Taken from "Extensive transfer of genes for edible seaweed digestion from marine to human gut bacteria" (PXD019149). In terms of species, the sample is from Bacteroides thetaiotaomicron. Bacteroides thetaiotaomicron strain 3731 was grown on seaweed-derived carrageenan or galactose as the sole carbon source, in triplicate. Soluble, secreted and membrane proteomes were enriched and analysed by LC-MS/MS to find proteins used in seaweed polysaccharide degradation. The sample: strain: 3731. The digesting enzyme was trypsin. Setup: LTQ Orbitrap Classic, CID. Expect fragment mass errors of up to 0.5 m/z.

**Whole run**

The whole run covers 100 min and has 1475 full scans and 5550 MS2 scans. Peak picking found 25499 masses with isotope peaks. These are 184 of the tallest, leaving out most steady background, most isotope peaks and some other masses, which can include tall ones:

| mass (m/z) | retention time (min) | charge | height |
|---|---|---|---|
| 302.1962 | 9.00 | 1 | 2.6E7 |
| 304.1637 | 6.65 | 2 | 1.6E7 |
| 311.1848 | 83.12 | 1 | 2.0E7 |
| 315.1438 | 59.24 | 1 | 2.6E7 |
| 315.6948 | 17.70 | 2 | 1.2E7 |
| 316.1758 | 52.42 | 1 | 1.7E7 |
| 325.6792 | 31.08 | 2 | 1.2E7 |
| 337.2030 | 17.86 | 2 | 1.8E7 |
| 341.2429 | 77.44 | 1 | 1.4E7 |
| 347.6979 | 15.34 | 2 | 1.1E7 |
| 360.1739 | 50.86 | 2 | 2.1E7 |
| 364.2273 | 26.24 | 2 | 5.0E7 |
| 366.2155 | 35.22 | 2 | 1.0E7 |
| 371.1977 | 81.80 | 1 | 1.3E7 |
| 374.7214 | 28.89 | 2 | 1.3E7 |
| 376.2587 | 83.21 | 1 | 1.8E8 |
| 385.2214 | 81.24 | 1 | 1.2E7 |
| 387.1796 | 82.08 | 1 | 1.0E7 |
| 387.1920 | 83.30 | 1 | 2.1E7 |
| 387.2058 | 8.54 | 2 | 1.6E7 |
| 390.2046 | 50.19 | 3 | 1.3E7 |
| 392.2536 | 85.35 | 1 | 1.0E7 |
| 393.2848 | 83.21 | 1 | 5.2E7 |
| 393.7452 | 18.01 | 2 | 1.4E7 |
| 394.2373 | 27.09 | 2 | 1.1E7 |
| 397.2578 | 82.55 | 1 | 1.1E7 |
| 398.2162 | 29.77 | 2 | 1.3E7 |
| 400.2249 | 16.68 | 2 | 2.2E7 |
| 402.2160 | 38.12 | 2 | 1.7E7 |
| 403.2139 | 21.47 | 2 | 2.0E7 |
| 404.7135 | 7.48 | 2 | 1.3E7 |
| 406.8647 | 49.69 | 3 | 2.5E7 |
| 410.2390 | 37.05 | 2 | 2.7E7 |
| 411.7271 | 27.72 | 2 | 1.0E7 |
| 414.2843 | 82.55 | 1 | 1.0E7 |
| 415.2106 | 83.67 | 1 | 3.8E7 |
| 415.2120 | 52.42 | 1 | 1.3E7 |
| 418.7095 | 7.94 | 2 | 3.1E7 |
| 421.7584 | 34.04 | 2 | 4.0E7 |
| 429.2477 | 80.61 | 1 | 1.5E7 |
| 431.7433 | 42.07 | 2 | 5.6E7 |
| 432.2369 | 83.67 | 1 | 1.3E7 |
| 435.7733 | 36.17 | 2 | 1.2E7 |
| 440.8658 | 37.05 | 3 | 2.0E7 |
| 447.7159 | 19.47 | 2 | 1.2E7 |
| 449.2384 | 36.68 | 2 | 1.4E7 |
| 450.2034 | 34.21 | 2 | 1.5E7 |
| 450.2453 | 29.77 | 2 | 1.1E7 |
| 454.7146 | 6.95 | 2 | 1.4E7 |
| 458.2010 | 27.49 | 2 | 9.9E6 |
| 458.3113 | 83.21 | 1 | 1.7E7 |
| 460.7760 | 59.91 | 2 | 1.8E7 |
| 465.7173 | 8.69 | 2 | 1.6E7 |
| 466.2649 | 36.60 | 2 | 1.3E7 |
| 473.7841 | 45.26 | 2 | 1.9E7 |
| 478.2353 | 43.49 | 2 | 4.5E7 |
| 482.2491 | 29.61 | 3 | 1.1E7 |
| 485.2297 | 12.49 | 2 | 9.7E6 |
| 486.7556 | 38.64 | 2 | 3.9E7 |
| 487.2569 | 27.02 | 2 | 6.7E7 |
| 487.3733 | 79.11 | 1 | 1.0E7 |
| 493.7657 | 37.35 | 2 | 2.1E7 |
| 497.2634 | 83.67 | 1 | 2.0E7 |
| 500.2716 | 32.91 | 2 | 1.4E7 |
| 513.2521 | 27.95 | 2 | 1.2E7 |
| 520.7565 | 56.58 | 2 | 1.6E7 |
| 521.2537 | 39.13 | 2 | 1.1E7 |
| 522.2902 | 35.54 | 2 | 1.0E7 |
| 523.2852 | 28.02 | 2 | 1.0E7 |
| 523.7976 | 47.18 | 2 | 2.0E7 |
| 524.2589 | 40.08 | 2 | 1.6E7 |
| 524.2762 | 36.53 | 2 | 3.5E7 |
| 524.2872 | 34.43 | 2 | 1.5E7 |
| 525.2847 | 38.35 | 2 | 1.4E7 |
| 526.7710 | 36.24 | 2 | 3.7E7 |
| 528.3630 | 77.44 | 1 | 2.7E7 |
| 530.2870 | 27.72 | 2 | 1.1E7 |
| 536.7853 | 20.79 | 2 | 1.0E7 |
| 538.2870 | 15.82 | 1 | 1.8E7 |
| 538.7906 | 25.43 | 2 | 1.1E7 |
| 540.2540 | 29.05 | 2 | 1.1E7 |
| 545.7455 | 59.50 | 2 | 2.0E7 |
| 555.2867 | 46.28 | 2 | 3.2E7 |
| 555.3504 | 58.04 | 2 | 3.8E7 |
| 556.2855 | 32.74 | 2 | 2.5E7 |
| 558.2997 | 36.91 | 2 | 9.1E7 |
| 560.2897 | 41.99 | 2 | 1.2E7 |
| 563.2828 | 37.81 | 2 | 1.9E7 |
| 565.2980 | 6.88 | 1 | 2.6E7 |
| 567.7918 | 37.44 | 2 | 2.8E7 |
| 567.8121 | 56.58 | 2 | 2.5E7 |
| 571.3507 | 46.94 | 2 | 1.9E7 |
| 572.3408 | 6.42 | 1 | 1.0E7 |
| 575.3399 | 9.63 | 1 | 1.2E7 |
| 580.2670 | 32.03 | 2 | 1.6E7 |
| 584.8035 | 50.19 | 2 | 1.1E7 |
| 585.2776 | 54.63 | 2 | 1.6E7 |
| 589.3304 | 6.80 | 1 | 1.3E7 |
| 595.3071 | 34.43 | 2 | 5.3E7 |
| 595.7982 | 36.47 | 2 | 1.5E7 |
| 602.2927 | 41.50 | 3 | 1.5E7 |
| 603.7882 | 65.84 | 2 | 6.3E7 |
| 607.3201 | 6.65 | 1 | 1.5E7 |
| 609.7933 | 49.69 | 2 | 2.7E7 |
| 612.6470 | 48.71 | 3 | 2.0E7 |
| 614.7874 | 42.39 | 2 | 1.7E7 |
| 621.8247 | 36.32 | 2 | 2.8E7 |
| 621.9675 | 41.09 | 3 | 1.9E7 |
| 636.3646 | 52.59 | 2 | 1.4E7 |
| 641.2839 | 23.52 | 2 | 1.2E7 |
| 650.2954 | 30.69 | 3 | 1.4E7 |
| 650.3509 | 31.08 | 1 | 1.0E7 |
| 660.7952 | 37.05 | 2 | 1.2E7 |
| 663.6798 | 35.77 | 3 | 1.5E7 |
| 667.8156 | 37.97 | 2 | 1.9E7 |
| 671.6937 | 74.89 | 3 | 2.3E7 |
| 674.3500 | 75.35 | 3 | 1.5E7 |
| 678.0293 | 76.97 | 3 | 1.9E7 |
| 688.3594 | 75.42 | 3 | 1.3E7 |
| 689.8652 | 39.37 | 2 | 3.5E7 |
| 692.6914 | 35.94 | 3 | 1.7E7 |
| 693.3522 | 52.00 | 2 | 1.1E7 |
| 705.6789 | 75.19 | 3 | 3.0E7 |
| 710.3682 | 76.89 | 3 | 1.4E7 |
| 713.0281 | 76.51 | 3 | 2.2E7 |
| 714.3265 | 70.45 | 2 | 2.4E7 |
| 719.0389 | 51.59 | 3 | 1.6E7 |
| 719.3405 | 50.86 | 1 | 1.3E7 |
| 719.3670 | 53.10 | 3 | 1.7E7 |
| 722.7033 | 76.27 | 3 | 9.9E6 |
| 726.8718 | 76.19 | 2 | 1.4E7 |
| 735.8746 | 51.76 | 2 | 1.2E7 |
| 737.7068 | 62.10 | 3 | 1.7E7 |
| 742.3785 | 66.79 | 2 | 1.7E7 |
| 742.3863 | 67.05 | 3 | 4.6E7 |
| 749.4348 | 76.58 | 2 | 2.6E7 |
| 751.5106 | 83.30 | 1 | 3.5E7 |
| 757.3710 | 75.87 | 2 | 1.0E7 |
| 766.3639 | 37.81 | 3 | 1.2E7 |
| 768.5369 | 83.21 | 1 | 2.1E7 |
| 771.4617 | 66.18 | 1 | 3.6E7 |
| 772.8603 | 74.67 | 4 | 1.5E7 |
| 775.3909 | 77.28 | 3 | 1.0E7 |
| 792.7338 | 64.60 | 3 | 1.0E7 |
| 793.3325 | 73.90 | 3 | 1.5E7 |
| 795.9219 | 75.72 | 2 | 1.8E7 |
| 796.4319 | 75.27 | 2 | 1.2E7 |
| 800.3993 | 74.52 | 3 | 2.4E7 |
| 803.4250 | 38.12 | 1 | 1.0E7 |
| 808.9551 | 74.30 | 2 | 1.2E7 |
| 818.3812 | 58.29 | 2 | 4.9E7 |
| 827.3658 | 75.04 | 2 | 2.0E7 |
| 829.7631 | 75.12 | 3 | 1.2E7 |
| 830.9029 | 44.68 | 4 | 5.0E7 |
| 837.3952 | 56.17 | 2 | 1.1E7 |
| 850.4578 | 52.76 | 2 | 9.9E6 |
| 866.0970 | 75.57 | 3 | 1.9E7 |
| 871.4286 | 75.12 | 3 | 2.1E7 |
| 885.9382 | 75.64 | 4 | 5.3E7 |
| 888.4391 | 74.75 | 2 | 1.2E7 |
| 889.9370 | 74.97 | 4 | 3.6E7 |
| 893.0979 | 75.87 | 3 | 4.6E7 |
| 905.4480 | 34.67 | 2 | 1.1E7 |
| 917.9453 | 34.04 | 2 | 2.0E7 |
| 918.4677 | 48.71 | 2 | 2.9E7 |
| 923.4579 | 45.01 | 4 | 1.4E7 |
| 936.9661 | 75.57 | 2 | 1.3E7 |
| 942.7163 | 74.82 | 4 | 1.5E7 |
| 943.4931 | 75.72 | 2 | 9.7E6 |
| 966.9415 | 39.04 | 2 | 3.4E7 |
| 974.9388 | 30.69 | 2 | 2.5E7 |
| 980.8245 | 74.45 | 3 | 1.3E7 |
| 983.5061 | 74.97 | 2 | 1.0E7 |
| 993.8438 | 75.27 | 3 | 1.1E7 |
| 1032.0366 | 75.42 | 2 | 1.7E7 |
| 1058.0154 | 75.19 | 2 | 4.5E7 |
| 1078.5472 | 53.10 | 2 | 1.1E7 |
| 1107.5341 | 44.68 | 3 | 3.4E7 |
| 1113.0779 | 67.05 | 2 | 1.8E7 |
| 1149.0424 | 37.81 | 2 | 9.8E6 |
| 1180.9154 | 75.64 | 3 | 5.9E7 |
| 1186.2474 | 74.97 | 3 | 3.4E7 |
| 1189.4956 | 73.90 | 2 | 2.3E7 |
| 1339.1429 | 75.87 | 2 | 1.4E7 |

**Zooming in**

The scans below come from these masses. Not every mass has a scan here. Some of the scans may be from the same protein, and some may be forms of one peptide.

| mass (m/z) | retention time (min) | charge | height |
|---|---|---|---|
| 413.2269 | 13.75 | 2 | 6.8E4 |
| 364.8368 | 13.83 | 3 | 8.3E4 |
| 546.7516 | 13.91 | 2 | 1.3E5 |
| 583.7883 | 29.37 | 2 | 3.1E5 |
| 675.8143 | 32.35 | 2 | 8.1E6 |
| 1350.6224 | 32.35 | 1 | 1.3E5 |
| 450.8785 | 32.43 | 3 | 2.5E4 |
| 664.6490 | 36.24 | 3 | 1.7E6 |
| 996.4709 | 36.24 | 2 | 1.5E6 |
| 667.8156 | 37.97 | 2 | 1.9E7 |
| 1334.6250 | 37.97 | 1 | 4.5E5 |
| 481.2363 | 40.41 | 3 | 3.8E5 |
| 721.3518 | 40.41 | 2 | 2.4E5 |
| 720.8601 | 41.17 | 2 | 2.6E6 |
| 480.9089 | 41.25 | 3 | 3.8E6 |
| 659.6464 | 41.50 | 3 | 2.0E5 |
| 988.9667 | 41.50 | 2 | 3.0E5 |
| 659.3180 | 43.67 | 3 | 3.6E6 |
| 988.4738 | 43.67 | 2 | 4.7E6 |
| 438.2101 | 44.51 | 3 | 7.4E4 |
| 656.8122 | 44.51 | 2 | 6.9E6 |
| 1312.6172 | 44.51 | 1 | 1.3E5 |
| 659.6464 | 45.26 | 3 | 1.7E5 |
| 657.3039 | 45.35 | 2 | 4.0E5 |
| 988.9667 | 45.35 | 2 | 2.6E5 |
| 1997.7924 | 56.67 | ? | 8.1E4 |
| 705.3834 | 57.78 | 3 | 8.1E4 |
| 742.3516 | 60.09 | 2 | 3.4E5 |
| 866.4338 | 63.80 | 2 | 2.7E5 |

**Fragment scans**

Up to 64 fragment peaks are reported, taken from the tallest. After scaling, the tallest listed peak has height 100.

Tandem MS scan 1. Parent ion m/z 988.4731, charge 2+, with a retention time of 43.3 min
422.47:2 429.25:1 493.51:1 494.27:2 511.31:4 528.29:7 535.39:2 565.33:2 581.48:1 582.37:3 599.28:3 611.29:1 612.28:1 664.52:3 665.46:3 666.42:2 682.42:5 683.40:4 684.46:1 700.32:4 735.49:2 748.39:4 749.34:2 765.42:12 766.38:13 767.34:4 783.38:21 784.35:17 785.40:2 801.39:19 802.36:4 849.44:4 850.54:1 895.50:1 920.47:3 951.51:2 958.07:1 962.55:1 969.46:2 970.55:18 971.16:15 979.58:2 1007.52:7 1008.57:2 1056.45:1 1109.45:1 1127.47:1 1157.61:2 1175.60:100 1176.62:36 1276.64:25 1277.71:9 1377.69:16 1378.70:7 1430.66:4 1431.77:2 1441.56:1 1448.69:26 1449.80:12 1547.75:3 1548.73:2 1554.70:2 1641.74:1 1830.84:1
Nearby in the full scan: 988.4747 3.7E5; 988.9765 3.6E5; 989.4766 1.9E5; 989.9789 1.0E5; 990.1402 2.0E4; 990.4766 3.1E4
What each peak is: 535.39 y5+ | 664.52 y6+ | 735.49 y7+ | 849.44 y8+ | 920.47 y9+ | 1007.52 y10+ | 1175.60 y12+ | 1276.64 y13+ | 1377.69 y14+ | 1448.69 y15+ | 1547.75 y16+ | 528.29 b5+ | 599.28 b6+ | 700.32 b7+ | 801.39 b8+ | 969.46 b10+ | 1554.70 b16+ | 1157.61 y12-H2O+ | 1430.66 y15-H2O+ | 765.42 y16-H2O++ | 511.31 b5-NH3+ | 582.37 b6-NH3+ | 682.42 b7-H2O+ | 783.38 b8-H2O+ | 951.51 b10-H2O+ | 802.36 b8+ isotope | 850.54 y8+ isotope | 1008.57 y10+ isotope | 1176.62 y12+ isotope | 1277.71 y13+ isotope | 1378.70 y14+ isotope | 1449.80 y15+ isotope | 1548.73 y16+ isotope
Sequence: ADNQVATTPASANAELSGMK
Confidence: very strong, 99%

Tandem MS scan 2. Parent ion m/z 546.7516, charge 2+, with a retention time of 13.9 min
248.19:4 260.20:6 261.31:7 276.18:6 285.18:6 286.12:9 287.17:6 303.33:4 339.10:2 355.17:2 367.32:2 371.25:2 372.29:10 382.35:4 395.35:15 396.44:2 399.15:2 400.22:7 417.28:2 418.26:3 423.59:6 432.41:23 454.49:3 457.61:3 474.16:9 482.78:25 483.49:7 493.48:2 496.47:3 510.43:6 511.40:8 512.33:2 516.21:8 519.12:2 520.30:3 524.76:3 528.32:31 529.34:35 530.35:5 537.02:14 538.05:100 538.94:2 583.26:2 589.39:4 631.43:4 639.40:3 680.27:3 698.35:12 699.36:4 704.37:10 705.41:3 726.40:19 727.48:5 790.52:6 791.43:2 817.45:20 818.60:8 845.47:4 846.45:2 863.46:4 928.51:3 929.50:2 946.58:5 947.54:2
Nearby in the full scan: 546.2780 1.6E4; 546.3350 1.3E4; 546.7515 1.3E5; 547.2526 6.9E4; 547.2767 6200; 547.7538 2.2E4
What each peak is: 248.19 y2+ | 395.35 y3+ | 510.43 y4+ | 639.40 y5+ | 726.40 y6+ | 863.46 y7+ | 432.41 y7++ | 482.78 y8++ | 367.32 b4+ | 583.26 b6+ | 698.35 b7+ | 680.27 b7-H2O+ | 928.51 b9-H2O+ | 817.45 a8+ | 538.05 p-H2O++ | 396.44 y3+ isotope | 699.36 b7+ isotope | 727.48 y6+ isotope | 929.50 b9-H2O+ isotope
Sequence: GATHSEDFTK
Confidence: very strong, 99%

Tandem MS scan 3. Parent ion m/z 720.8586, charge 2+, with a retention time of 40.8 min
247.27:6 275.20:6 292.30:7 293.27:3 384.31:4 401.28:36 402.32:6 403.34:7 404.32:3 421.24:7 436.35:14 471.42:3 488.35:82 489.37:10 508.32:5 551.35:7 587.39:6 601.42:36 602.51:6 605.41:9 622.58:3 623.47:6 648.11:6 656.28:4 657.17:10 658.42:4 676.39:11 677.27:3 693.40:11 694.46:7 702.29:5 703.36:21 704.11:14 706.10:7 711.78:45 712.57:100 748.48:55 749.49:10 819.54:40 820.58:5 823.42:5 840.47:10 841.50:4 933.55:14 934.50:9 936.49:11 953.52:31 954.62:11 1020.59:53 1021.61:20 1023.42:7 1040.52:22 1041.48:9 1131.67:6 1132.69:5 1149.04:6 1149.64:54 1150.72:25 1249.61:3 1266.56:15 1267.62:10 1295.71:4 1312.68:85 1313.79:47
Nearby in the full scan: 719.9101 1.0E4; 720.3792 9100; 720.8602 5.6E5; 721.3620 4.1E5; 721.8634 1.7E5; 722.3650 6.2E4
What each peak is: 401.28 y3+ | 488.35 y4+ | 601.42 y5+ | 748.48 y6+ | 819.54 y7+ | 933.55 y8+ | 1020.59 y9+ | 1149.64 y10+ | 1312.68 y11+ | 657.17 y11++ | 292.30 b2+ | 421.24 b3+ | 508.32 b4+ | 693.40 b6+ | 840.47 b7+ | 953.52 b8+ | 1040.52 b9+ | 1266.56 b11+ | 384.31 y3-NH3+ | 1131.67 y10-H2O+ | 1295.71 y11-NH3+ | 275.20 b2-NH3+ | 403.34 b3-H2O+ | 605.41 b5-NH3+ | 676.39 b6-NH3+ | 823.42 b7-NH3+ | 936.49 b8-NH3+ | 1249.61 b11-NH3+ | 711.78 p-H2O++ | 402.32 y3+ isotope | 489.37 y4+ isotope | 602.51 y5+ isotope | 677.27 b6-NH3+ isotope | 749.49 y6+ isotope | 820.58 y7+ isotope | 841.50 b7+ isotope | 934.50 y8+ isotope | 954.62 b8+ isotope | 1021.61 y9+ isotope | 1041.48 b9+ isotope | 1150.72 y10+ isotope | 1267.62 b11+ isotope | 1313.79 y11+ isotope
Sequence: KYESNAFLSPER
Confidence: very strong, 99%

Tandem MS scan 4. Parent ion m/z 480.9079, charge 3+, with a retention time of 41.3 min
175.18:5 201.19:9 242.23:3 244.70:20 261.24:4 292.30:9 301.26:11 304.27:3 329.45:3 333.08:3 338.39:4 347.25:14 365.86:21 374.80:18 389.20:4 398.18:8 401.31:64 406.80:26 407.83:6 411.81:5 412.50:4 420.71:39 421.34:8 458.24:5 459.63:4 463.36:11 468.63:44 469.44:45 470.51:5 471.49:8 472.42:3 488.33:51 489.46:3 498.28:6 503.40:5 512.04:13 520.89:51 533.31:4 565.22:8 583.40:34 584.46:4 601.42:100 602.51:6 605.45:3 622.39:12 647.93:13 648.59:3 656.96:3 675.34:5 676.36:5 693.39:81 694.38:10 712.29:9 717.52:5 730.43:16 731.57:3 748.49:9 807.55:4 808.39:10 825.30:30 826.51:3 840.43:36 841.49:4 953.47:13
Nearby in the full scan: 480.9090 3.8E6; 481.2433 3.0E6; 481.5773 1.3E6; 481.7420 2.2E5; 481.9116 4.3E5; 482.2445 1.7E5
The same neutral mass as scan 3, in a different charge state and at about the same time. Recurring here: scan 3's b6+, b7+, b8+, y3+, y4+, y5+, y6+ and y11++.
What each peak is: 175.18 y1+ | 304.27 y2+ | 401.31 y3+ | 201.19 y3++ | 488.33 y4+ | 244.70 y4++ | 601.42 y5+ | 301.26 y5++ | 748.49 y6+ | 374.80 y6++ | 656.96 y11++ | 292.30 b2+ | 421.34 b3+ | 622.39 b5+ | 693.39 b6+ | 347.25 b6++ | 840.43 b7+ | 420.71 b7++ | 953.47 b8+ | 520.89 b9++ | 583.40 y5-H2O+ | 730.43 y6-H2O+ | 365.86 y6-H2O++ | 647.93 y11-H2O++ | 675.34 b6-H2O+ | 411.81 b7-H2O++ | 512.04 b9-H2O++ | 489.46 y4+ isotope | 602.51 y5+ isotope | 694.38 b6+ isotope | 731.57 y6-H2O+ isotope | 841.49 b7+ isotope
Sequence: KYESNAFLSPER
Confidence: very strong, 99%

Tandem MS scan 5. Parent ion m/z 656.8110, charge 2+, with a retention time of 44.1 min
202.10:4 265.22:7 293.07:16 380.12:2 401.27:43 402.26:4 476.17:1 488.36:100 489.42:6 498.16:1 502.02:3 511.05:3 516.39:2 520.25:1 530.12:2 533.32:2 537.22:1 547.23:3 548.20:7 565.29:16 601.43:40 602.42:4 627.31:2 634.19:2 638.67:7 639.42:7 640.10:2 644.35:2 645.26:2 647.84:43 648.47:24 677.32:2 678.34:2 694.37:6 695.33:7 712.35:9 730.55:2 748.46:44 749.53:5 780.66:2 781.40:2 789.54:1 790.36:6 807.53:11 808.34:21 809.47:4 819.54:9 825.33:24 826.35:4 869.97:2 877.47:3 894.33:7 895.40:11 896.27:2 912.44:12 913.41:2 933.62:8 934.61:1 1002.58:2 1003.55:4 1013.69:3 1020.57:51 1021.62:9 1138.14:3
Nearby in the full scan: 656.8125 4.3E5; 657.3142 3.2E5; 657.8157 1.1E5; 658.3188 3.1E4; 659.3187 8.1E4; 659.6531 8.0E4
Compared with scan 4, this peptide measures about 128.09 Da lighter. Shared peaks include scan 4's y3+, y4+, y5+ and y6+. Moved by the same mass: scan 4's b3+ to 293.07 (b2+ here), b6+ to 565.29 (b5+ here), b7+ to 712.35 (b6+ here), b8+ to 825.33 (b7+ here).
What each peak is: 401.27 y3+ | 488.36 y4+ | 601.43 y5+ | 748.46 y6+ | 819.54 y7+ | 933.62 y8+ | 1020.57 y9+ | 511.05 y9++ | 293.07 b2+ | 380.12 b3+ | 565.29 b5+ | 712.35 b6+ | 825.33 b7+ | 912.44 b8+ | 1002.58 y9-H2O+ | 1003.55 y9-NH3+ | 547.23 b5-H2O+ | 548.20 b5-NH3+ | 694.37 b6-H2O+ | 695.33 b6-NH3+ | 807.53 b7-H2O+ | 808.34 b7-NH3+ | 895.40 b8-NH3+ | 265.22 a2+ | 647.84 p-H2O++ | 402.26 y3+ isotope | 489.42 y4+ isotope | 602.42 y5+ isotope | 749.53 y6+ isotope | 809.47 b7-NH3+ isotope | 826.35 b7+ isotope | 896.27 b8-NH3+ isotope | 913.41 b8+ isotope | 934.61 y8+ isotope | 1021.62 y9+ isotope
Sequence: YESNAFLSPER
Confidence: very strong, 99%

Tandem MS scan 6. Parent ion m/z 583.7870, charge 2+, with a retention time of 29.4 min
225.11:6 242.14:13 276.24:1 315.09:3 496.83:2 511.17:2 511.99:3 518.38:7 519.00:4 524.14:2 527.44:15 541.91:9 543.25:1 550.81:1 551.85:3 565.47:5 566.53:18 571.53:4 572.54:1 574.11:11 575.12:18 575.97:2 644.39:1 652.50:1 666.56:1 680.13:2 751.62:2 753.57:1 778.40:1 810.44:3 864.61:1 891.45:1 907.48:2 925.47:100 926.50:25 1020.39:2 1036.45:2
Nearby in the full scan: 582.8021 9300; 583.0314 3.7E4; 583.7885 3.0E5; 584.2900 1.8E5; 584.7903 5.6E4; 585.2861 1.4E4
What each peak is: 810.44 y7+ | 925.47 y8+ | 527.44 y9++ | 242.14 b2+ | 778.40 b7+ | 891.45 b8+ | 1036.45 y9-NH3+ | 518.38 y9-H2O++ | 225.11 b2-NH3+ | 575.12 p-H2O++ | 926.50 y8+ isotope
Sequence: IQN(+0.98)GSYNIEK
Confidence: very strong, 99%

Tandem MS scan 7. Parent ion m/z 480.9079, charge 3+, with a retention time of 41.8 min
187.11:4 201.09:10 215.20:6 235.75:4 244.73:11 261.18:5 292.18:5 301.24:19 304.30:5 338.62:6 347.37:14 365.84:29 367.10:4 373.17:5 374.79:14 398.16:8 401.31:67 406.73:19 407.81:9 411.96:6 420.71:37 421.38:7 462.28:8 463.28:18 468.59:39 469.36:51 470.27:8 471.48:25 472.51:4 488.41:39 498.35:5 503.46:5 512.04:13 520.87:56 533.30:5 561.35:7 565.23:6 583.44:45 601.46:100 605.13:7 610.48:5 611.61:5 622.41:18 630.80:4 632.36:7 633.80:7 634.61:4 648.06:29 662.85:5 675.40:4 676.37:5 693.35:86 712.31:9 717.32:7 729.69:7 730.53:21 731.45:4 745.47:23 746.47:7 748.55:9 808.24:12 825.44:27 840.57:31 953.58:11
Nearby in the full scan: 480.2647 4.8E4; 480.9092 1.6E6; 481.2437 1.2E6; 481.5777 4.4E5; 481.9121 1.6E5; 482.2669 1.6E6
Same precursor as scan 4. Shared peaks include scan 4's y2+, y3+, y4+, y4++, y5+, y5++, y6+ and y6++.
What each peak is: 304.30 y2+ | 401.31 y3+ | 488.41 y4+ | 244.73 y4++ | 601.46 y5+ | 301.24 y5++ | 748.55 y6+ | 374.79 y6++ | 292.18 b2+ | 421.38 b3+ | 622.41 b5+ | 693.35 b6+ | 347.37 b6++ | 840.57 b7+ | 420.71 b7++ | 953.58 b8+ | 520.87 b9++ | 583.44 y5-H2O+ | 730.53 y6-H2O+ | 365.84 y6-H2O++ | 648.06 y11-H2O++ | 675.40 b6-H2O+ | 676.37 b6-NH3+ | 468.59 b8-H2O++ | 512.04 b9-H2O++
Sequence: KYESNAFLSPER
Confidence: very strong, 99%

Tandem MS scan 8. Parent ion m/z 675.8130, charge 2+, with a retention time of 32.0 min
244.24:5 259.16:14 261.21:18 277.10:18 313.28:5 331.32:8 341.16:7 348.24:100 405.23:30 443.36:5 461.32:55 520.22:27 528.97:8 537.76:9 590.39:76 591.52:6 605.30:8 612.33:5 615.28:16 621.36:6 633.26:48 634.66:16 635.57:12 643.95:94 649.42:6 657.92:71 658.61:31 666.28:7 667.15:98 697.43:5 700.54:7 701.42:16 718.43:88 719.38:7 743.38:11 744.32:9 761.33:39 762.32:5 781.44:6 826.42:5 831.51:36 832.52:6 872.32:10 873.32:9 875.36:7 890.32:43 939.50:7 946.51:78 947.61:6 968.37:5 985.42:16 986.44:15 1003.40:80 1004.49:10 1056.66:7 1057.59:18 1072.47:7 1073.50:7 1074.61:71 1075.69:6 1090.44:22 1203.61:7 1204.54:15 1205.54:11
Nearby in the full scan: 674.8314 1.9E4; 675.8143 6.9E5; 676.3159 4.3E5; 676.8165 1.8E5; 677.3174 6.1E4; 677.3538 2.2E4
What each peak is: 261.21 y2+ | 348.24 y3+ | 461.32 y4+ | 590.39 y5+ | 718.43 y6+ | 831.51 y7+ | 946.51 y8+ | 1074.61 y9+ | 537.76 y9++ | 1203.61 y10+ | 277.10 b2+ | 405.23 b3+ | 520.22 b4+ | 633.26 b5+ | 761.33 b6+ | 890.32 b7+ | 1003.40 b8+ | 1090.44 b9+ | 1204.54 b10+ | 244.24 y2-NH3+ | 443.36 y4-H2O+ | 700.54 y6-H2O+ | 701.42 y6-NH3+ | 1056.66 y9-H2O+ | 1057.59 y9-NH3+ | 259.16 b2-H2O+ | 615.28 b5-H2O+ | 743.38 b6-H2O+ | 872.32 b7-H2O+ | 985.42 b8-H2O+ | 1072.47 b9-H2O+ | 1073.50 b9-NH3+ | 605.30 a5+ | 667.15 p-H2O++ | 591.52 y5+ isotope | 719.38 y6+ isotope | 762.32 b6+ isotope | 832.52 y7+ isotope | 947.61 y8+ isotope | 1004.49 b8+ isotope | 1075.69 y9+ isotope | 1205.54 b10+ isotope
Sequence: M(+15.99)EQDLQELSNK
Confidence: very strong, 99%

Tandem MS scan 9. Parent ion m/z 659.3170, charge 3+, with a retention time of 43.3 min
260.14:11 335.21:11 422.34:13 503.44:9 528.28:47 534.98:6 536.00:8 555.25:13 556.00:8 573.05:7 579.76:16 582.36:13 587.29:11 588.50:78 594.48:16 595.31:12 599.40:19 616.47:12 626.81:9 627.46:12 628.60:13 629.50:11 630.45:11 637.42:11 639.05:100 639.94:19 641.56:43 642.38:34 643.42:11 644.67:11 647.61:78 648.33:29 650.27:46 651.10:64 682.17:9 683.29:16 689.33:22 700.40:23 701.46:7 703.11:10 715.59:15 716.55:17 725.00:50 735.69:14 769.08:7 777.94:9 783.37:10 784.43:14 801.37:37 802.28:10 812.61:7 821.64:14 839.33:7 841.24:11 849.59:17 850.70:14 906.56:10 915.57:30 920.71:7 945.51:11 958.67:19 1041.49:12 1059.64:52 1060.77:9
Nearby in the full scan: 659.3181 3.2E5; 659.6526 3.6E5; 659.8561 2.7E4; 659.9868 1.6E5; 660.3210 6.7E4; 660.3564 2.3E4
Same neutral mass as scan 1, at another charge and at about the same time. Shared peaks include that scan's b5+, b6+, b7+, b8+, y8+ and y9+.
What each peak is: 335.21 y3+ | 422.34 y4+ | 849.59 y8+ | 920.71 y9+ | 588.50 y12++ | 639.05 y13++ | 689.33 y14++ | 725.00 y15++ | 528.28 b5+ | 599.40 b6+ | 700.40 b7+ | 801.37 b8+ | 777.94 b16++ | 821.64 b17++ | 915.57 b19++ | 260.14 y2-H2O+ | 582.36 b6-NH3+ | 683.29 b7-NH3+ | 783.37 b8-H2O+ | 784.43 b8-NH3+ | 769.08 b16-H2O++ | 812.61 b17-H2O++ | 906.56 b19-H2O++ | 701.46 b7+ isotope | 802.28 b8+ isotope
Sequence: ADNQVATTPASANAELSGMK
Confidence: very strong, 99%

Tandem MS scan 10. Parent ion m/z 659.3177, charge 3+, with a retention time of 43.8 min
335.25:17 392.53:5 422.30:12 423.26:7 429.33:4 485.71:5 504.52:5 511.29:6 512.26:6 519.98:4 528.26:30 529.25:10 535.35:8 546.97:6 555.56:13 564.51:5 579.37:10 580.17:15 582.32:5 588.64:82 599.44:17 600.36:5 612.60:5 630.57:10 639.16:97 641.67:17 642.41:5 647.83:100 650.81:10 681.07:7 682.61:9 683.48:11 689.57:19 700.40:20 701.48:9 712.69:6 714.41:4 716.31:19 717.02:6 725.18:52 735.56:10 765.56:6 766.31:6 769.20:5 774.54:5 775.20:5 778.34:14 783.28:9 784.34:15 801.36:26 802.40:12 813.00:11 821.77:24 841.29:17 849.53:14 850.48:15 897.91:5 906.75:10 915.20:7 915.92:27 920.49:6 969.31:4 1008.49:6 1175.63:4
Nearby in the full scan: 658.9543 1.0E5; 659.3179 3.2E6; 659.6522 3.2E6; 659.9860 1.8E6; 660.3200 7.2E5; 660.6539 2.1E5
Same neutral mass as scan 1, at another charge and at about the same time. Shared peaks include that scan's b6+, b7+, b8+, y5+, y7+, y8+, y9+ and y12+.
What each peak is: 335.25 y3+ | 422.30 y4+ | 535.35 y5+ | 735.56 y7+ | 849.53 y8+ | 920.49 y9+ | 504.52 y10++ | 1175.63 y12+ | 588.64 y12++ | 639.16 y13++ | 689.57 y14++ | 725.18 y15++ | 774.54 y16++ | 429.33 b4+ | 528.26 b5+ | 599.44 b6+ | 700.40 b7+ | 801.36 b8+ | 564.51 b12++ | 778.34 b16++ | 821.77 b17++ | 579.37 y12-H2O++ | 511.29 b5-NH3+ | 582.32 b6-NH3+ | 784.34 b8-NH3+ | 519.98 b11-H2O++ | 555.56 b12-H2O++ | 647.83 b14-H2O++ | 529.25 b5+ isotope | 600.36 b6+ isotope | 701.48 b7+ isotope | 802.40 b8+ isotope
Sequence: ADNQVATTPASANAELSGMK
Confidence: very strong, 99%

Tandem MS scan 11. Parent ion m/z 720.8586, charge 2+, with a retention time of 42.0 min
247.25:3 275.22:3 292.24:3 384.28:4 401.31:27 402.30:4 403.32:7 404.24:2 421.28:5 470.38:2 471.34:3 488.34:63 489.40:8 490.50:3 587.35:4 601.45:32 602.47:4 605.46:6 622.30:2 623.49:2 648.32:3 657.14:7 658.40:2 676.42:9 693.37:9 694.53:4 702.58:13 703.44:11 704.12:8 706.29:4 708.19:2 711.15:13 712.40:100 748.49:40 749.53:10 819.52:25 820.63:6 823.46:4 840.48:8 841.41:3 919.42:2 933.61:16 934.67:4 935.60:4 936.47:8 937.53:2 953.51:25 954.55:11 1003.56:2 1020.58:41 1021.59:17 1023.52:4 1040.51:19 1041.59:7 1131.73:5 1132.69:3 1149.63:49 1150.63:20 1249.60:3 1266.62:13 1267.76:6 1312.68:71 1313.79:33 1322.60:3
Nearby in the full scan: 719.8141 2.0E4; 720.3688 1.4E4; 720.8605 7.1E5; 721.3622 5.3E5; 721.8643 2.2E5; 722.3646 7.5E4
Same precursor as scan 3. Shared peaks include scan 3's y4+, y5+, y6+, y7+, y8+, y9+, y10+ and y11+.
What each peak is: 401.31 y3+ | 488.34 y4+ | 601.45 y5+ | 748.49 y6+ | 819.52 y7+ | 933.61 y8+ | 1020.58 y9+ | 1149.63 y10+ | 1312.68 y11+ | 292.24 b2+ | 421.28 b3+ | 622.30 b5+ | 693.37 b6+ | 840.48 b7+ | 953.51 b8+ | 1040.51 b9+ | 1266.62 b11+ | 384.28 y3-NH3+ | 470.38 y4-H2O+ | 471.34 y4-NH3+ | 1003.56 y9-NH3+ | 1131.73 y10-H2O+ | 275.22 b2-NH3+ | 403.32 b3-H2O+ | 605.46 b5-NH3+ | 676.42 b6-NH3+ | 823.46 b7-NH3+ | 935.60 b8-H2O+ | 936.47 b8-NH3+ | 1023.52 b9-NH3+ | 1249.60 b11-NH3+ | 402.30 y3+ isotope | 489.40 y4+ isotope | 602.47 y5+ isotope | 694.53 b6+ isotope | 749.53 y6+ isotope | 820.63 y7+ isotope | 841.41 b7+ isotope | 934.67 y8+ isotope | 937.53 b8-NH3+ isotope | 954.55 b8+ isotope | 1021.59 y9+ isotope | 1041.59 b9+ isotope | 1150.63 y10+ isotope | 1267.76 b11+ isotope | 1313.79 y11+ isotope
Sequence: KYESNAFLSPER
Confidence: very strong, 99%

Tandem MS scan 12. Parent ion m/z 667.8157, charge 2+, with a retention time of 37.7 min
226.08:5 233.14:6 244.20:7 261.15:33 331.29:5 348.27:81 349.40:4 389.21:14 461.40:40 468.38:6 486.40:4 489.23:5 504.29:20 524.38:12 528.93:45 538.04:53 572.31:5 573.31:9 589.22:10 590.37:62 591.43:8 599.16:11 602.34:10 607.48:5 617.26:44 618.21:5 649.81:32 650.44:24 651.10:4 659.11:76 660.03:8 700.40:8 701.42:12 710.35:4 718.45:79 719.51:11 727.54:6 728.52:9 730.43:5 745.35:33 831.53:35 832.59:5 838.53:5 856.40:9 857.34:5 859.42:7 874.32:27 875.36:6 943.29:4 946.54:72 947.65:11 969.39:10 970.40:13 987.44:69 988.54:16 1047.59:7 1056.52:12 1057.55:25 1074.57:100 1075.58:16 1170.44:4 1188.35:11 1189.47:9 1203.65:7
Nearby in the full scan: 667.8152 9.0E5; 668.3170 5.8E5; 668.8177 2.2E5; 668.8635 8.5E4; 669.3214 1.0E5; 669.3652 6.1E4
Against scan 8, the neutral mass is about 15.99 Da lighter. Shared peaks include scan 8's y4+, y5+, y6+, y7+, y8+, y9+, y9++ and y10+. Shifted by that mass: that scan's b3+ to 389.21, b4+ to 504.29, b5+ to 617.26, b6+ to 745.35, b7+ to 874.32.
What each peak is: 348.27 y3+ | 461.40 y4+ | 590.37 y5+ | 718.45 y6+ | 831.53 y7+ | 946.54 y8+ | 1074.57 y9+ | 538.04 y9++ | 1203.65 y10+ | 602.34 y10++ | 389.21 b3+ | 504.29 b4+ | 617.26 b5+ | 745.35 b6+ | 874.32 b7+ | 987.44 b8+ | 244.20 y2-NH3+ | 331.29 y3-NH3+ | 572.31 y5-H2O+ | 573.31 y5-NH3+ | 700.40 y6-H2O+ | 701.42 y6-NH3+ | 856.40 b7-H2O+ | 969.39 b8-H2O+ | 970.40 b8-NH3+ | 1056.52 b9-H2O+ | 233.14 a2+ | 261.15 b2+ or y2+ | 1057.55 b9-NH3+ or y9-NH3+ | 659.11 p-H2O++ | 591.43 y5+ isotope | 618.21 b5+ isotope | 719.51 y6+ isotope | 832.59 y7+ isotope | 875.36 b7+ isotope | 947.65 y8+ isotope | 988.54 b8+ isotope | 1075.58 y9+ isotope
Sequence: MEQDLQELSNK
Confidence: very strong, 99%

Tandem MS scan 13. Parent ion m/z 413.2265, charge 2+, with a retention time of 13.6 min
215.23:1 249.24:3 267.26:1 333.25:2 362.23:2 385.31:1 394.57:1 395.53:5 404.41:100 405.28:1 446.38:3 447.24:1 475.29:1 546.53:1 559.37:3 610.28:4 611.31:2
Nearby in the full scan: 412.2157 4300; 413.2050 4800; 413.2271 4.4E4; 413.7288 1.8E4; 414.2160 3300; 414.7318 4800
What each peak is: 446.38 y4+ | 559.37 y5+ | 249.24 b2-H2O+ | 362.23 b3-H2O+ | 404.41 p-H2O++ | 447.24 y4+ isotope
Sequence: EHIIADK
Confidence: very weak, 35%
Runners-up: EHLLADK [very weak, 35%]; another sequence or form [very weak, 30%]
These differ only by I and L, which have the same mass.

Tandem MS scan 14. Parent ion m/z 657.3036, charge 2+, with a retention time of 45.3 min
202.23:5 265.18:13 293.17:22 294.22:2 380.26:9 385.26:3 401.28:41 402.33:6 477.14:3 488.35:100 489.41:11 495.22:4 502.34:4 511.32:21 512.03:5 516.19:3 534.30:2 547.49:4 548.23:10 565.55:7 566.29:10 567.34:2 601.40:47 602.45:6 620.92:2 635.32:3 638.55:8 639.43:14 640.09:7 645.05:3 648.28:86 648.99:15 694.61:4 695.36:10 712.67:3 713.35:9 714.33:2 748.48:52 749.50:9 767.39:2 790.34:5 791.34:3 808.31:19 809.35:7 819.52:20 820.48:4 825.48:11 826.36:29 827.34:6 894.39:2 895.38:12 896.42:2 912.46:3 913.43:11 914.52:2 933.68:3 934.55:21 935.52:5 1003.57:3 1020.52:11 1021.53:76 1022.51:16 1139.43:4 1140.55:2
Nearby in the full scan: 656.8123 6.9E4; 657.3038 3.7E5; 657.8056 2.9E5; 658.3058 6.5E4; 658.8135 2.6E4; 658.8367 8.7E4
Relative to scan 5, the neutral mass is about 0.99 Da heavier. Shared peaks include scan 5's b2+, b3+, y3+, y4+, y5+, y6+, y7+ and y9++.
What each peak is: 401.28 y3+ | 488.35 y4+ | 601.40 y5+ | 748.48 y6+ | 819.52 y7+ | 934.55 y8+ | 1021.53 y9+ | 511.32 y9++ | 293.17 b2+ | 380.26 b3+ | 495.22 b4+ | 566.29 b5+ | 713.35 b6+ | 826.36 b7+ | 913.43 b8+ | 1139.43 b10+ | 1003.57 y9-H2O+ | 477.14 b4-H2O+ | 548.23 b5-H2O+ | 695.36 b6-H2O+ | 895.38 b8-H2O+ | 265.18 a2+ | 648.28 p-H2O++ | 402.33 y3+ isotope | 489.41 y4+ isotope | 567.34 b5+ isotope | 602.45 y5+ isotope | 714.33 b6+ isotope | 749.50 y6+ isotope | 820.48 y7+ isotope | 827.34 b7+ isotope | 914.52 b8+ isotope | 935.52 y8+ isotope | 1022.51 y9+ isotope | 1140.55 b10+ isotope
Sequence: YESN(+0.98)AFLSPER
Confidence: very strong, 99%

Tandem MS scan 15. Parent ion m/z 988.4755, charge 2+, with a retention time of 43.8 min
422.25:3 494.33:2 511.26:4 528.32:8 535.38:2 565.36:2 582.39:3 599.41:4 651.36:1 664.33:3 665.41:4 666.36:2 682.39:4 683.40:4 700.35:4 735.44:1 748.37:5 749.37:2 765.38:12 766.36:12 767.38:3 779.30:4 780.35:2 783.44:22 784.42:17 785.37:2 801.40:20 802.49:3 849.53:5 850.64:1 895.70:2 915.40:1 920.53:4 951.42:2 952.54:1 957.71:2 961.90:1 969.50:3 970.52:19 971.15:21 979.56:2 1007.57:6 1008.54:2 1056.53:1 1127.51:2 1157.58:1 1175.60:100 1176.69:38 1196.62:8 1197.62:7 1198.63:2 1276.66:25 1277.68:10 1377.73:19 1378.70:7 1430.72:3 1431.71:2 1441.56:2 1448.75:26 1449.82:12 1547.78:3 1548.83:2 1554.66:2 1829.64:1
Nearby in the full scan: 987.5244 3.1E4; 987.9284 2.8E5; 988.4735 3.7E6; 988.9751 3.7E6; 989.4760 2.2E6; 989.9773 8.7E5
Same precursor as scan 1 and at about the same time. The peaks in common include scan 1's y8+, y9+, y10+, y12+, y13+, y14+, y15+ and y16+.
What each peak is: 422.25 y4+ | 535.38 y5+ | 664.33 y6+ | 735.44 y7+ | 849.53 y8+ | 920.53 y9+ | 1007.57 y10+ | 1175.60 y12+ | 1276.66 y13+ | 1377.73 y14+ | 1448.75 y15+ | 1547.78 y16+ | 895.70 y18++ | 528.32 b5+ | 599.41 b6+ | 700.35 b7+ | 801.40 b8+ | 969.50 b10+ | 1056.53 b11+ | 1157.58 y12-H2O+ | 1430.72 y15-H2O+ | 765.38 y16-H2O++ | 511.26 b5-NH3+ | 582.39 b6-NH3+ | 682.39 b7-H2O+ | 783.44 b8-H2O+ | 802.49 b8+ isotope | 850.64 y8+ isotope | 1008.54 y10+ isotope | 1176.69 y12+ isotope | 1277.68 y13+ isotope | 1378.70 y14+ isotope | 1449.82 y15+ isotope | 1548.83 y16+ isotope
Sequence: ADNQVATTPASANAELSGMK
Confidence: very strong, 99%

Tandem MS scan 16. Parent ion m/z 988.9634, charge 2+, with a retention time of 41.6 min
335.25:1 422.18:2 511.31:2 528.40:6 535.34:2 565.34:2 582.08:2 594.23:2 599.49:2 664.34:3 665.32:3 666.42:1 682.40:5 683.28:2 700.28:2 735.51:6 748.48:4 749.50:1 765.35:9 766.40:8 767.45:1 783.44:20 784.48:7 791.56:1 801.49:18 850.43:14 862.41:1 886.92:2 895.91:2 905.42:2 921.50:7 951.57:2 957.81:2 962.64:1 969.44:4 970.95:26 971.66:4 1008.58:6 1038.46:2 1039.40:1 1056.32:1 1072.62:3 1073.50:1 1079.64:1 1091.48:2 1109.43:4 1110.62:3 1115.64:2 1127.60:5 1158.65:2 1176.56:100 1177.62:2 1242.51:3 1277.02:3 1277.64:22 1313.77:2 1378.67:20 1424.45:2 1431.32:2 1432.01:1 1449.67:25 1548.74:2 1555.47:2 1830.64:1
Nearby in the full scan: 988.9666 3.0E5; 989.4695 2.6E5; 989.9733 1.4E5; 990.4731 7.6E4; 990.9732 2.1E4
Against scan 15, this peptide measures about 0.98 Da heavier. The peaks in common include that scan's b5+, b6+, b7+, b8+, b10+, y5+, y6+ and y7+.
What each peak is: 335.25 y3+ | 535.34 y5+ | 664.34 y6+ | 735.51 y7+ | 850.43 y8+ | 921.50 y9+ | 1008.58 y10+ | 1176.56 y12+ | 1277.64 y13+ | 1378.67 y14+ | 1449.67 y15+ | 1548.74 y16+ | 528.40 b5+ | 599.49 b6+ | 700.28 b7+ | 801.49 b8+ | 969.44 b10+ | 1127.60 b12+ | 1242.51 b13+ | 1158.65 y12-H2O+ | 886.92 y18-H2O++ | 511.31 b5-NH3+ | 682.40 b7-H2O+ | 783.44 b8-H2O+ | 1109.43 b12-H2O+ | 1177.62 y12+ isotope
Sequence: ADNQVATTPASAN(+0.98)AELSGMK
Confidence: very strong, 99%

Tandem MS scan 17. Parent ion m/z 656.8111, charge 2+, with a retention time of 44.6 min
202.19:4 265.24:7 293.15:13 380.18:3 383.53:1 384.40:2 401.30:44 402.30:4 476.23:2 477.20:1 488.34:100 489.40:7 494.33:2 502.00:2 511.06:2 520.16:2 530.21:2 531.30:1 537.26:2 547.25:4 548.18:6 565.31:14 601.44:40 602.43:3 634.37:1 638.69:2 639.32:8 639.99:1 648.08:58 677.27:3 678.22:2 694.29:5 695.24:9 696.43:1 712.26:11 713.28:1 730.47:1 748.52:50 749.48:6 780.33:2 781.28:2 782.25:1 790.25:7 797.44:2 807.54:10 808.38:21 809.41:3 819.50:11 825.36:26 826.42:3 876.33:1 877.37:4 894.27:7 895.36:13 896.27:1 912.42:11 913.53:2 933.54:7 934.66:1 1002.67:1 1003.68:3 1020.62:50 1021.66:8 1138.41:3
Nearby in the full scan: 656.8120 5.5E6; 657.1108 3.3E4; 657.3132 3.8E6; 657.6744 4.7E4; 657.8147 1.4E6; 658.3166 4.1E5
Same precursor as scan 5 and at about the same time. Recurring here: scan 5's b8+, y3+, y4+, y5+, y6+, y7+, y8+ and y9+.
What each peak is: 401.30 y3+ | 488.34 y4+ | 601.44 y5+ | 748.52 y6+ | 819.50 y7+ | 933.54 y8+ | 1020.62 y9+ | 293.15 b2+ | 380.18 b3+ | 565.31 b5+ | 712.26 b6+ | 825.36 b7+ | 912.42 b8+ | 1003.68 y9-NH3+ | 547.25 b5-H2O+ | 548.18 b5-NH3+ | 694.29 b6-H2O+ | 695.24 b6-NH3+ | 807.54 b7-H2O+ | 808.38 b7-NH3+ | 895.36 b8-NH3+ | 265.24 a2+ | 797.44 a7+ | 648.08 p-H2O++ | 402.30 y3+ isotope | 489.40 y4+ isotope | 602.43 y5+ isotope | 696.43 b6-NH3+ isotope | 713.28 b6+ isotope | 749.48 y6+ isotope | 809.41 b7-NH3+ isotope | 826.42 b7+ isotope | 896.27 b8-NH3+ isotope | 913.53 b8+ isotope | 934.66 y8+ isotope | 1021.66 y9+ isotope
Sequence: YESNAFLSPER
Confidence: very strong, 99%

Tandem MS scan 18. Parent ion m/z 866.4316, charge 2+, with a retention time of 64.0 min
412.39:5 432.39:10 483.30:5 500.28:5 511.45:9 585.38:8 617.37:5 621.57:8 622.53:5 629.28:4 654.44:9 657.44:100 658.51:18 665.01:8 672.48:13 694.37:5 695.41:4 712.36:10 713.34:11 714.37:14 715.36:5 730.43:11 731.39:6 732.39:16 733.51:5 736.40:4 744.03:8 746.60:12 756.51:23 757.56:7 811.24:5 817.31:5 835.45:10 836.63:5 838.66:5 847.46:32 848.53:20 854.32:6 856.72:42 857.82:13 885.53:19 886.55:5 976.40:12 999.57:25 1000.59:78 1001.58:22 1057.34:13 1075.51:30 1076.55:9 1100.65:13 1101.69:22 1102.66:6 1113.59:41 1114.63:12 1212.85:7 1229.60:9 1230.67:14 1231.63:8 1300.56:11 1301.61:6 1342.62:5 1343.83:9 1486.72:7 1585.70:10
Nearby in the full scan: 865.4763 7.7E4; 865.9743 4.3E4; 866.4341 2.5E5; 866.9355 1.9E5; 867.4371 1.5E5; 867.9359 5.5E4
What each peak is: no ion series assigned
Sequence: no confident match

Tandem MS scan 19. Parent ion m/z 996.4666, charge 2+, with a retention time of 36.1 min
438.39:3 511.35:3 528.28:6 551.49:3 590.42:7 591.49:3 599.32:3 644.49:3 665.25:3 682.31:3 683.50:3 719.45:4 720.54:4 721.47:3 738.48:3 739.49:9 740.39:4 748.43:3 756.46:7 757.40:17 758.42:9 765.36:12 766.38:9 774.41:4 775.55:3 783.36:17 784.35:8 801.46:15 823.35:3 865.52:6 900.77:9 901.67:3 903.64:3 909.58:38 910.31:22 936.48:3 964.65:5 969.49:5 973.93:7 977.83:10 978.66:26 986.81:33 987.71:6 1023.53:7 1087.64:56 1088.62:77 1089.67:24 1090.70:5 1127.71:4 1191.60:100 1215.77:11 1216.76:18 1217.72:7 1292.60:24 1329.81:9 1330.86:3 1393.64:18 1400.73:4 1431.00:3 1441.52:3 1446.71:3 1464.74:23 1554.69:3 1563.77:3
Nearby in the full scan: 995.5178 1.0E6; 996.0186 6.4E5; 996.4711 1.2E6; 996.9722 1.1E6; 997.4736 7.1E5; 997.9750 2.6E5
Against scan 15, the neutral mass is about 15.98 Da heavier. Shared peaks include that scan's b5+, b6+, b8+ and b10+. Shifted by that mass: that scan's y8+ to 865.52, y9+ to 936.48, y10+ to 1023.53, y12+ to 1191.60, y13+ to 1292.60.
What each peak is: 865.52 y8+ | 936.48 y9+ | 1023.53 y10+ | 1191.60 y12+ | 1292.60 y13+ | 1393.64 y14+ | 1464.74 y15+ | 1563.77 y16+ | 903.64 y18++ | 528.28 b5+ | 599.32 b6+ | 801.46 b8+ | 969.49 b10+ | 1127.71 b12+ | 1554.69 b16+ | 1446.71 y15-H2O+ | 511.35 b5-NH3+ | 682.31 b7-H2O+ | 783.36 b8-H2O+
Sequence: ADNQVATTPASANAELSGM(+15.99)K
Confidence: very strong, 99%

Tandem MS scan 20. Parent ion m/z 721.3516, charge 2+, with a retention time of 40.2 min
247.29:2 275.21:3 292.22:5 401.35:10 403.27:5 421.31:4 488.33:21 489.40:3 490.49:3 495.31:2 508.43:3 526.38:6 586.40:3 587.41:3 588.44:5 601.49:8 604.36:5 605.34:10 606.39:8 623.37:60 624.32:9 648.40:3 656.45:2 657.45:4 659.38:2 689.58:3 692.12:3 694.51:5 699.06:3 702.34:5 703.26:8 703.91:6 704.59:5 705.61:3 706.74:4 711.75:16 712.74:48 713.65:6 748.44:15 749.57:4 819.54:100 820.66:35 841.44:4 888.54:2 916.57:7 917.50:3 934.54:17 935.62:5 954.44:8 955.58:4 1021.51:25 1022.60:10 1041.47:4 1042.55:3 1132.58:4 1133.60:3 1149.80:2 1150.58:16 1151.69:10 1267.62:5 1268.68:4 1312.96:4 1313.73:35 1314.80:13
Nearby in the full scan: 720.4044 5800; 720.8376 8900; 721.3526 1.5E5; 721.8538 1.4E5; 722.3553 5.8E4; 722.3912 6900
Relative to scan 3, this peptide measures about 0.99 Da heavier. Recurring here: scan 3's b3+, b4+, y3+, y4+, y5+, y6+, y7+ and y11++.
What each peak is: 401.35 y3+ | 488.33 y4+ | 601.49 y5+ | 748.44 y6+ | 819.54 y7+ | 934.54 y8+ | 1021.51 y9+ | 1150.58 y10+ | 1313.73 y11+ | 657.45 y11++ | 292.22 b2+ | 421.31 b3+ | 508.43 b4+ | 623.37 b5+ | 694.51 b6+ | 841.44 b7+ | 954.44 b8+ | 1041.47 b9+ | 1267.62 b11+ | 916.57 y8-H2O+ | 1132.58 y10-H2O+ | 275.21 b2-NH3+ | 403.27 b3-H2O+ | 605.34 b5-H2O+ | 712.74 p-H2O++ | 489.40 y4+ isotope | 624.32 b5+ isotope | 749.57 y6+ isotope | 820.66 y7+ isotope | 935.62 y8+ isotope | 955.58 b8+ isotope | 1022.60 y9+ isotope | 1042.55 b9+ isotope | 1151.69 y10+ isotope | 1268.68 b11+ isotope | 1314.80 y11+ isotope
Sequence: KYESN(+0.98)AFLSPER
Confidence: very strong, 99%

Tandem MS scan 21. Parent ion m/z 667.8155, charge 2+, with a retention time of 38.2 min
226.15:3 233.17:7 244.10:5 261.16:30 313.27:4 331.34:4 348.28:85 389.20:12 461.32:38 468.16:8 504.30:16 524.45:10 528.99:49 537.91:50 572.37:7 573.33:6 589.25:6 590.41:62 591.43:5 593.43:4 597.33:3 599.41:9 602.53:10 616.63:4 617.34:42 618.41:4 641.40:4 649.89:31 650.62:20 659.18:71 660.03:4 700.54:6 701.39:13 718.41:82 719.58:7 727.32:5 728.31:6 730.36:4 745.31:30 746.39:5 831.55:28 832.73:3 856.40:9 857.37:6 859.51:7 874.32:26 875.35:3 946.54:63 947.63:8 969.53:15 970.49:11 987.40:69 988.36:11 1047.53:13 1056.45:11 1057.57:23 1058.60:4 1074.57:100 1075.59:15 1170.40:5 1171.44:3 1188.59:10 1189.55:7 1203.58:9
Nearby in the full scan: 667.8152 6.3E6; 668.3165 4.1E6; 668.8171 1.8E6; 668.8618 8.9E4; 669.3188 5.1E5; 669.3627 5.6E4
Same precursor as scan 12 and at about the same time. Recurring here: that scan's y5+, y6+, y7+, y8+, y9+, y9++, y10+ and y10++.
What each peak is: 348.28 y3+ | 461.32 y4+ | 590.41 y5+ | 718.41 y6+ | 831.55 y7+ | 946.54 y8+ | 1074.57 y9+ | 537.91 y9++ | 1203.58 y10+ | 602.53 y10++ | 389.20 b3+ | 504.30 b4+ | 617.34 b5+ | 745.31 b6+ | 874.32 b7+ | 987.40 b8+ | 1188.59 b10+ | 572.37 y5-H2O+ | 700.54 y6-H2O+ | 701.39 y6-NH3+ | 528.99 y9-H2O++ | 599.41 b5-H2O+ | 727.32 b6-H2O+ | 728.31 b6-NH3+ | 856.40 b7-H2O+ | 969.53 b8-H2O+ | 1056.45 b9-H2O+ | 233.17 a2+ | 589.25 a5+ | 261.16 b2+ or y2+ | 1057.57 y9-NH3+ or b9-NH3+ | 659.18 p-H2O++ | 591.43 y5+ isotope | 618.41 b5+ isotope | 719.58 y6+ isotope | 746.39 b6+ isotope | 832.73 y7+ isotope | 875.35 b7+ isotope | 947.63 y8+ isotope | 988.36 b8+ isotope | 1075.59 y9+ isotope | 1189.55 b10+ isotope
Sequence: MEQDLQELSNK
Confidence: very strong, 99%

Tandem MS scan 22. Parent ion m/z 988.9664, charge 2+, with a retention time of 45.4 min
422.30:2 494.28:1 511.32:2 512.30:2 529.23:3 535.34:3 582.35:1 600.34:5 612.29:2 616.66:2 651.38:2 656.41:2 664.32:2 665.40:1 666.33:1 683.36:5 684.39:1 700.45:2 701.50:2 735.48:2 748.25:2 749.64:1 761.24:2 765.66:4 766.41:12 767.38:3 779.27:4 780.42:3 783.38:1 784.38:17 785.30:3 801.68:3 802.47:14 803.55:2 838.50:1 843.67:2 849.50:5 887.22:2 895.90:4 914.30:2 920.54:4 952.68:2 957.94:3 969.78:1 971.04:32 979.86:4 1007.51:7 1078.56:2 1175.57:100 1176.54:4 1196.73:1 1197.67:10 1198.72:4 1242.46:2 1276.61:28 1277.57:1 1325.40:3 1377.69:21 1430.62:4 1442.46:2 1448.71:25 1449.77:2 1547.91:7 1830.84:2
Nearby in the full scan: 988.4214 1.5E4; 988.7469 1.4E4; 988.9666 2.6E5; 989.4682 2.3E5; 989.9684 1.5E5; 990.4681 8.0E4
Relative to scan 15, the neutral mass is about 0.98 Da heavier. The peaks in common include scan 15's y9+, y10+, y12+, y13+, y14+, y15+, y16+ and y18++.
What each peak is: 535.34 y5+ | 664.32 y6+ | 849.50 y8+ | 920.54 y9+ | 1007.51 y10+ | 1175.57 y12+ | 1276.61 y13+ | 1377.69 y14+ | 1448.71 y15+ | 1547.91 y16+ | 895.90 y18++ | 529.23 b5+ | 600.34 b6+ | 802.47 b8+ | 1830.84 b19+ | 1430.62 y15-H2O+ | 512.30 b5-NH3+ | 683.36 b7-H2O+ | 784.38 b8-H2O+ | 803.55 b8+ isotope | 1176.54 y12+ isotope | 1277.57 y13+ isotope | 1449.77 y15+ isotope
Sequence: ADN(+0.98)QVATTPASANAELSGMK
Confidence: strong, 90%
Runners-up: ADNQ(+0.98)VATTPASANAELSGMK [very weak, 5%]
Localization is not certain.

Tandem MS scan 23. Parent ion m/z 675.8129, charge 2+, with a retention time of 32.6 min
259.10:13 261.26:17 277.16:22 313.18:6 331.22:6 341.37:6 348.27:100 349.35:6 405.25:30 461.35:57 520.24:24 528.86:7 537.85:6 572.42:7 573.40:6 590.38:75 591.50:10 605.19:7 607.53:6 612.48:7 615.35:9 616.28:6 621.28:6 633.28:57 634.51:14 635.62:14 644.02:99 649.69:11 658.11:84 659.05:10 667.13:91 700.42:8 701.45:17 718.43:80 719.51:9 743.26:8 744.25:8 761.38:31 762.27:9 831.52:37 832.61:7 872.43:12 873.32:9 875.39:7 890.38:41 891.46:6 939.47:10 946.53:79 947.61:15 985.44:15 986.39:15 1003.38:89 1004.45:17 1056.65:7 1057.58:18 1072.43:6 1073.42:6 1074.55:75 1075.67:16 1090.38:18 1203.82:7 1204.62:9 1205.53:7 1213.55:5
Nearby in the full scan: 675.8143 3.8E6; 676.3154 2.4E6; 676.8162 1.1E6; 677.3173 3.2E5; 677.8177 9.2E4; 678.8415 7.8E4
The same precursor as scan 8. Shared peaks include scan 8's y3+, y4+, y5+, y6+, y7+, y8+, y9+ and y9++.
What each peak is: 261.26 y2+ | 348.27 y3+ | 461.35 y4+ | 590.38 y5+ | 718.43 y6+ | 831.52 y7+ | 946.53 y8+ | 1074.55 y9+ | 537.85 y9++ | 277.16 b2+ | 405.25 b3+ | 520.24 b4+ | 633.28 b5+ | 761.38 b6+ | 890.38 b7+ | 1003.38 b8+ | 1204.62 b10+ | 331.22 y3-NH3+ | 572.42 y5-H2O+ | 700.42 y6-H2O+ | 701.45 y6-NH3+ | 1056.65 y9-H2O+ | 1057.58 y9-NH3+ | 528.86 y9-H2O++ | 259.10 b2-H2O+ | 615.35 b5-H2O+ | 743.26 b6-H2O+ | 744.25 b6-NH3+ | 872.43 b7-H2O+ | 985.44 b8-H2O+ | 986.39 b8-NH3+ | 1072.43 b9-H2O+ | 1073.42 b9-NH3+ | 667.13 p-H2O++ | 591.50 y5+ isotope | 719.51 y6+ isotope | 762.27 b6+ isotope | 832.61 y7+ isotope | 891.46 b7+ isotope | 947.61 y8+ isotope | 1004.45 b8+ isotope | 1075.67 y9+ isotope | 1205.53 b10+ isotope
Sequence: M(+15.99)EQDLQELSNK
Confidence: very strong, 99%

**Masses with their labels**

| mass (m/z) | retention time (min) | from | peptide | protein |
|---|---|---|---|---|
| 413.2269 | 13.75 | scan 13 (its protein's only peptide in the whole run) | EHIIADK (only a guess) | histidine kinase (A0A6I0SGQ5), if the peptide is right (rests on one peptide) |
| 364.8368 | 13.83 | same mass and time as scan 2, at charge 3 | GATHSEDFTK | Uncharacterized protein (A0A1H6C2P3) |
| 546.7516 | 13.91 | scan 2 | GATHSEDFTK | Uncharacterized protein (A0A1H6C2P3) |
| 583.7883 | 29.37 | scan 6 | IQN(+0.98)GSYNIEK | Uncharacterized protein (A0A1H6C2P3) |
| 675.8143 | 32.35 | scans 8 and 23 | M(+15.99)EQDLQELSNK | Membrane protein (A0A0P0ESH8) |
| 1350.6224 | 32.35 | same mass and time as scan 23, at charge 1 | M(+15.99)EQDLQELSNK | Membrane protein (A0A0P0ESH8) |
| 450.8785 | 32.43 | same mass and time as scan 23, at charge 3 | M(+15.99)EQDLQELSNK | Membrane protein (A0A0P0ESH8) |
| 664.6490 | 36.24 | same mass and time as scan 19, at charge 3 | ADNQVATTPASANAELSGM(+15.99)K | Membrane protein (A0A0P0ESH8) |
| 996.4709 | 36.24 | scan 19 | ADNQVATTPASANAELSGM(+15.99)K | Membrane protein (A0A0P0ESH8) |
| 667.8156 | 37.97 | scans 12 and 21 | MEQDLQELSNK | Membrane protein (A0A0P0ESH8) |
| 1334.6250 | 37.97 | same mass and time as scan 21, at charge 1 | MEQDLQELSNK | Membrane protein (A0A0P0ESH8) |
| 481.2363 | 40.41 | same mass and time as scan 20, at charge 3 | KYESN(+0.98)AFLSPER | Membrane protein (A0A0P0ESH8) |
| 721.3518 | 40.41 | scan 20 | KYESN(+0.98)AFLSPER | Membrane protein (A0A0P0ESH8) |
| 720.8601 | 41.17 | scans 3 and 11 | KYESNAFLSPER | Membrane protein (A0A0P0ESH8) |
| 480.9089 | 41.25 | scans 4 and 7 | KYESNAFLSPER | Membrane protein (A0A0P0ESH8) |
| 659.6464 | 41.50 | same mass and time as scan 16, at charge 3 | ADNQVATTPASAN(+0.98)AELSGMK | Membrane protein (A0A0P0ESH8) |
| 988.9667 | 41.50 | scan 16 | ADNQVATTPASAN(+0.98)AELSGMK | Membrane protein (A0A0P0ESH8) |
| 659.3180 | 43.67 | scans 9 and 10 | ADNQVATTPASANAELSGMK | Membrane protein (A0A0P0ESH8) |
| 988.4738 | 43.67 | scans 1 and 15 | ADNQVATTPASANAELSGMK | Membrane protein (A0A0P0ESH8) |
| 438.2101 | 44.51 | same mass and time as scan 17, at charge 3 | YESNAFLSPER | Membrane protein (A0A0P0ESH8) |
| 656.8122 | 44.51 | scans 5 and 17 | YESNAFLSPER | Membrane protein (A0A0P0ESH8) |
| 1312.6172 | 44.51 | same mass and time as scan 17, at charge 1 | YESNAFLSPER | Membrane protein (A0A0P0ESH8) |
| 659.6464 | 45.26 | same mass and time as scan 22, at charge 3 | ADN(+0.98)QVATTPASANAELSGMK (site uncertain) | Membrane protein (A0A0P0ESH8) |
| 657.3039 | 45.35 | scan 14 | YESN(+0.98)AFLSPER | Membrane protein (A0A0P0ESH8) |
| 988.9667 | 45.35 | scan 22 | ADN(+0.98)QVATTPASANAELSGMK (site uncertain) | Membrane protein (A0A0P0ESH8) |
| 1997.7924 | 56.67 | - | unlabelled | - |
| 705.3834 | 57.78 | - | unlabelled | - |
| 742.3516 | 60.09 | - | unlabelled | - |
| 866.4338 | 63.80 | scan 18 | unlabelled | - |

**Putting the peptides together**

- Scans 1, 3, 4, 5, 7, 8, 9, 10, 11, 12, 14, 15, 16, 17, 19, 20, 21, 22 and 23: 4 peptides of Membrane protein (BatF92_29650, A0A0P0ESH8). These scans cover residues 27-46, 97-108 and 119-129 of its 200 residues.
- Scans 2 and 6: 2 peptides of Uncharacterized protein (GAO51_08040, A0A1H6C2P3). These scans cover residues 95-104 and 211-220 of its 226 residues.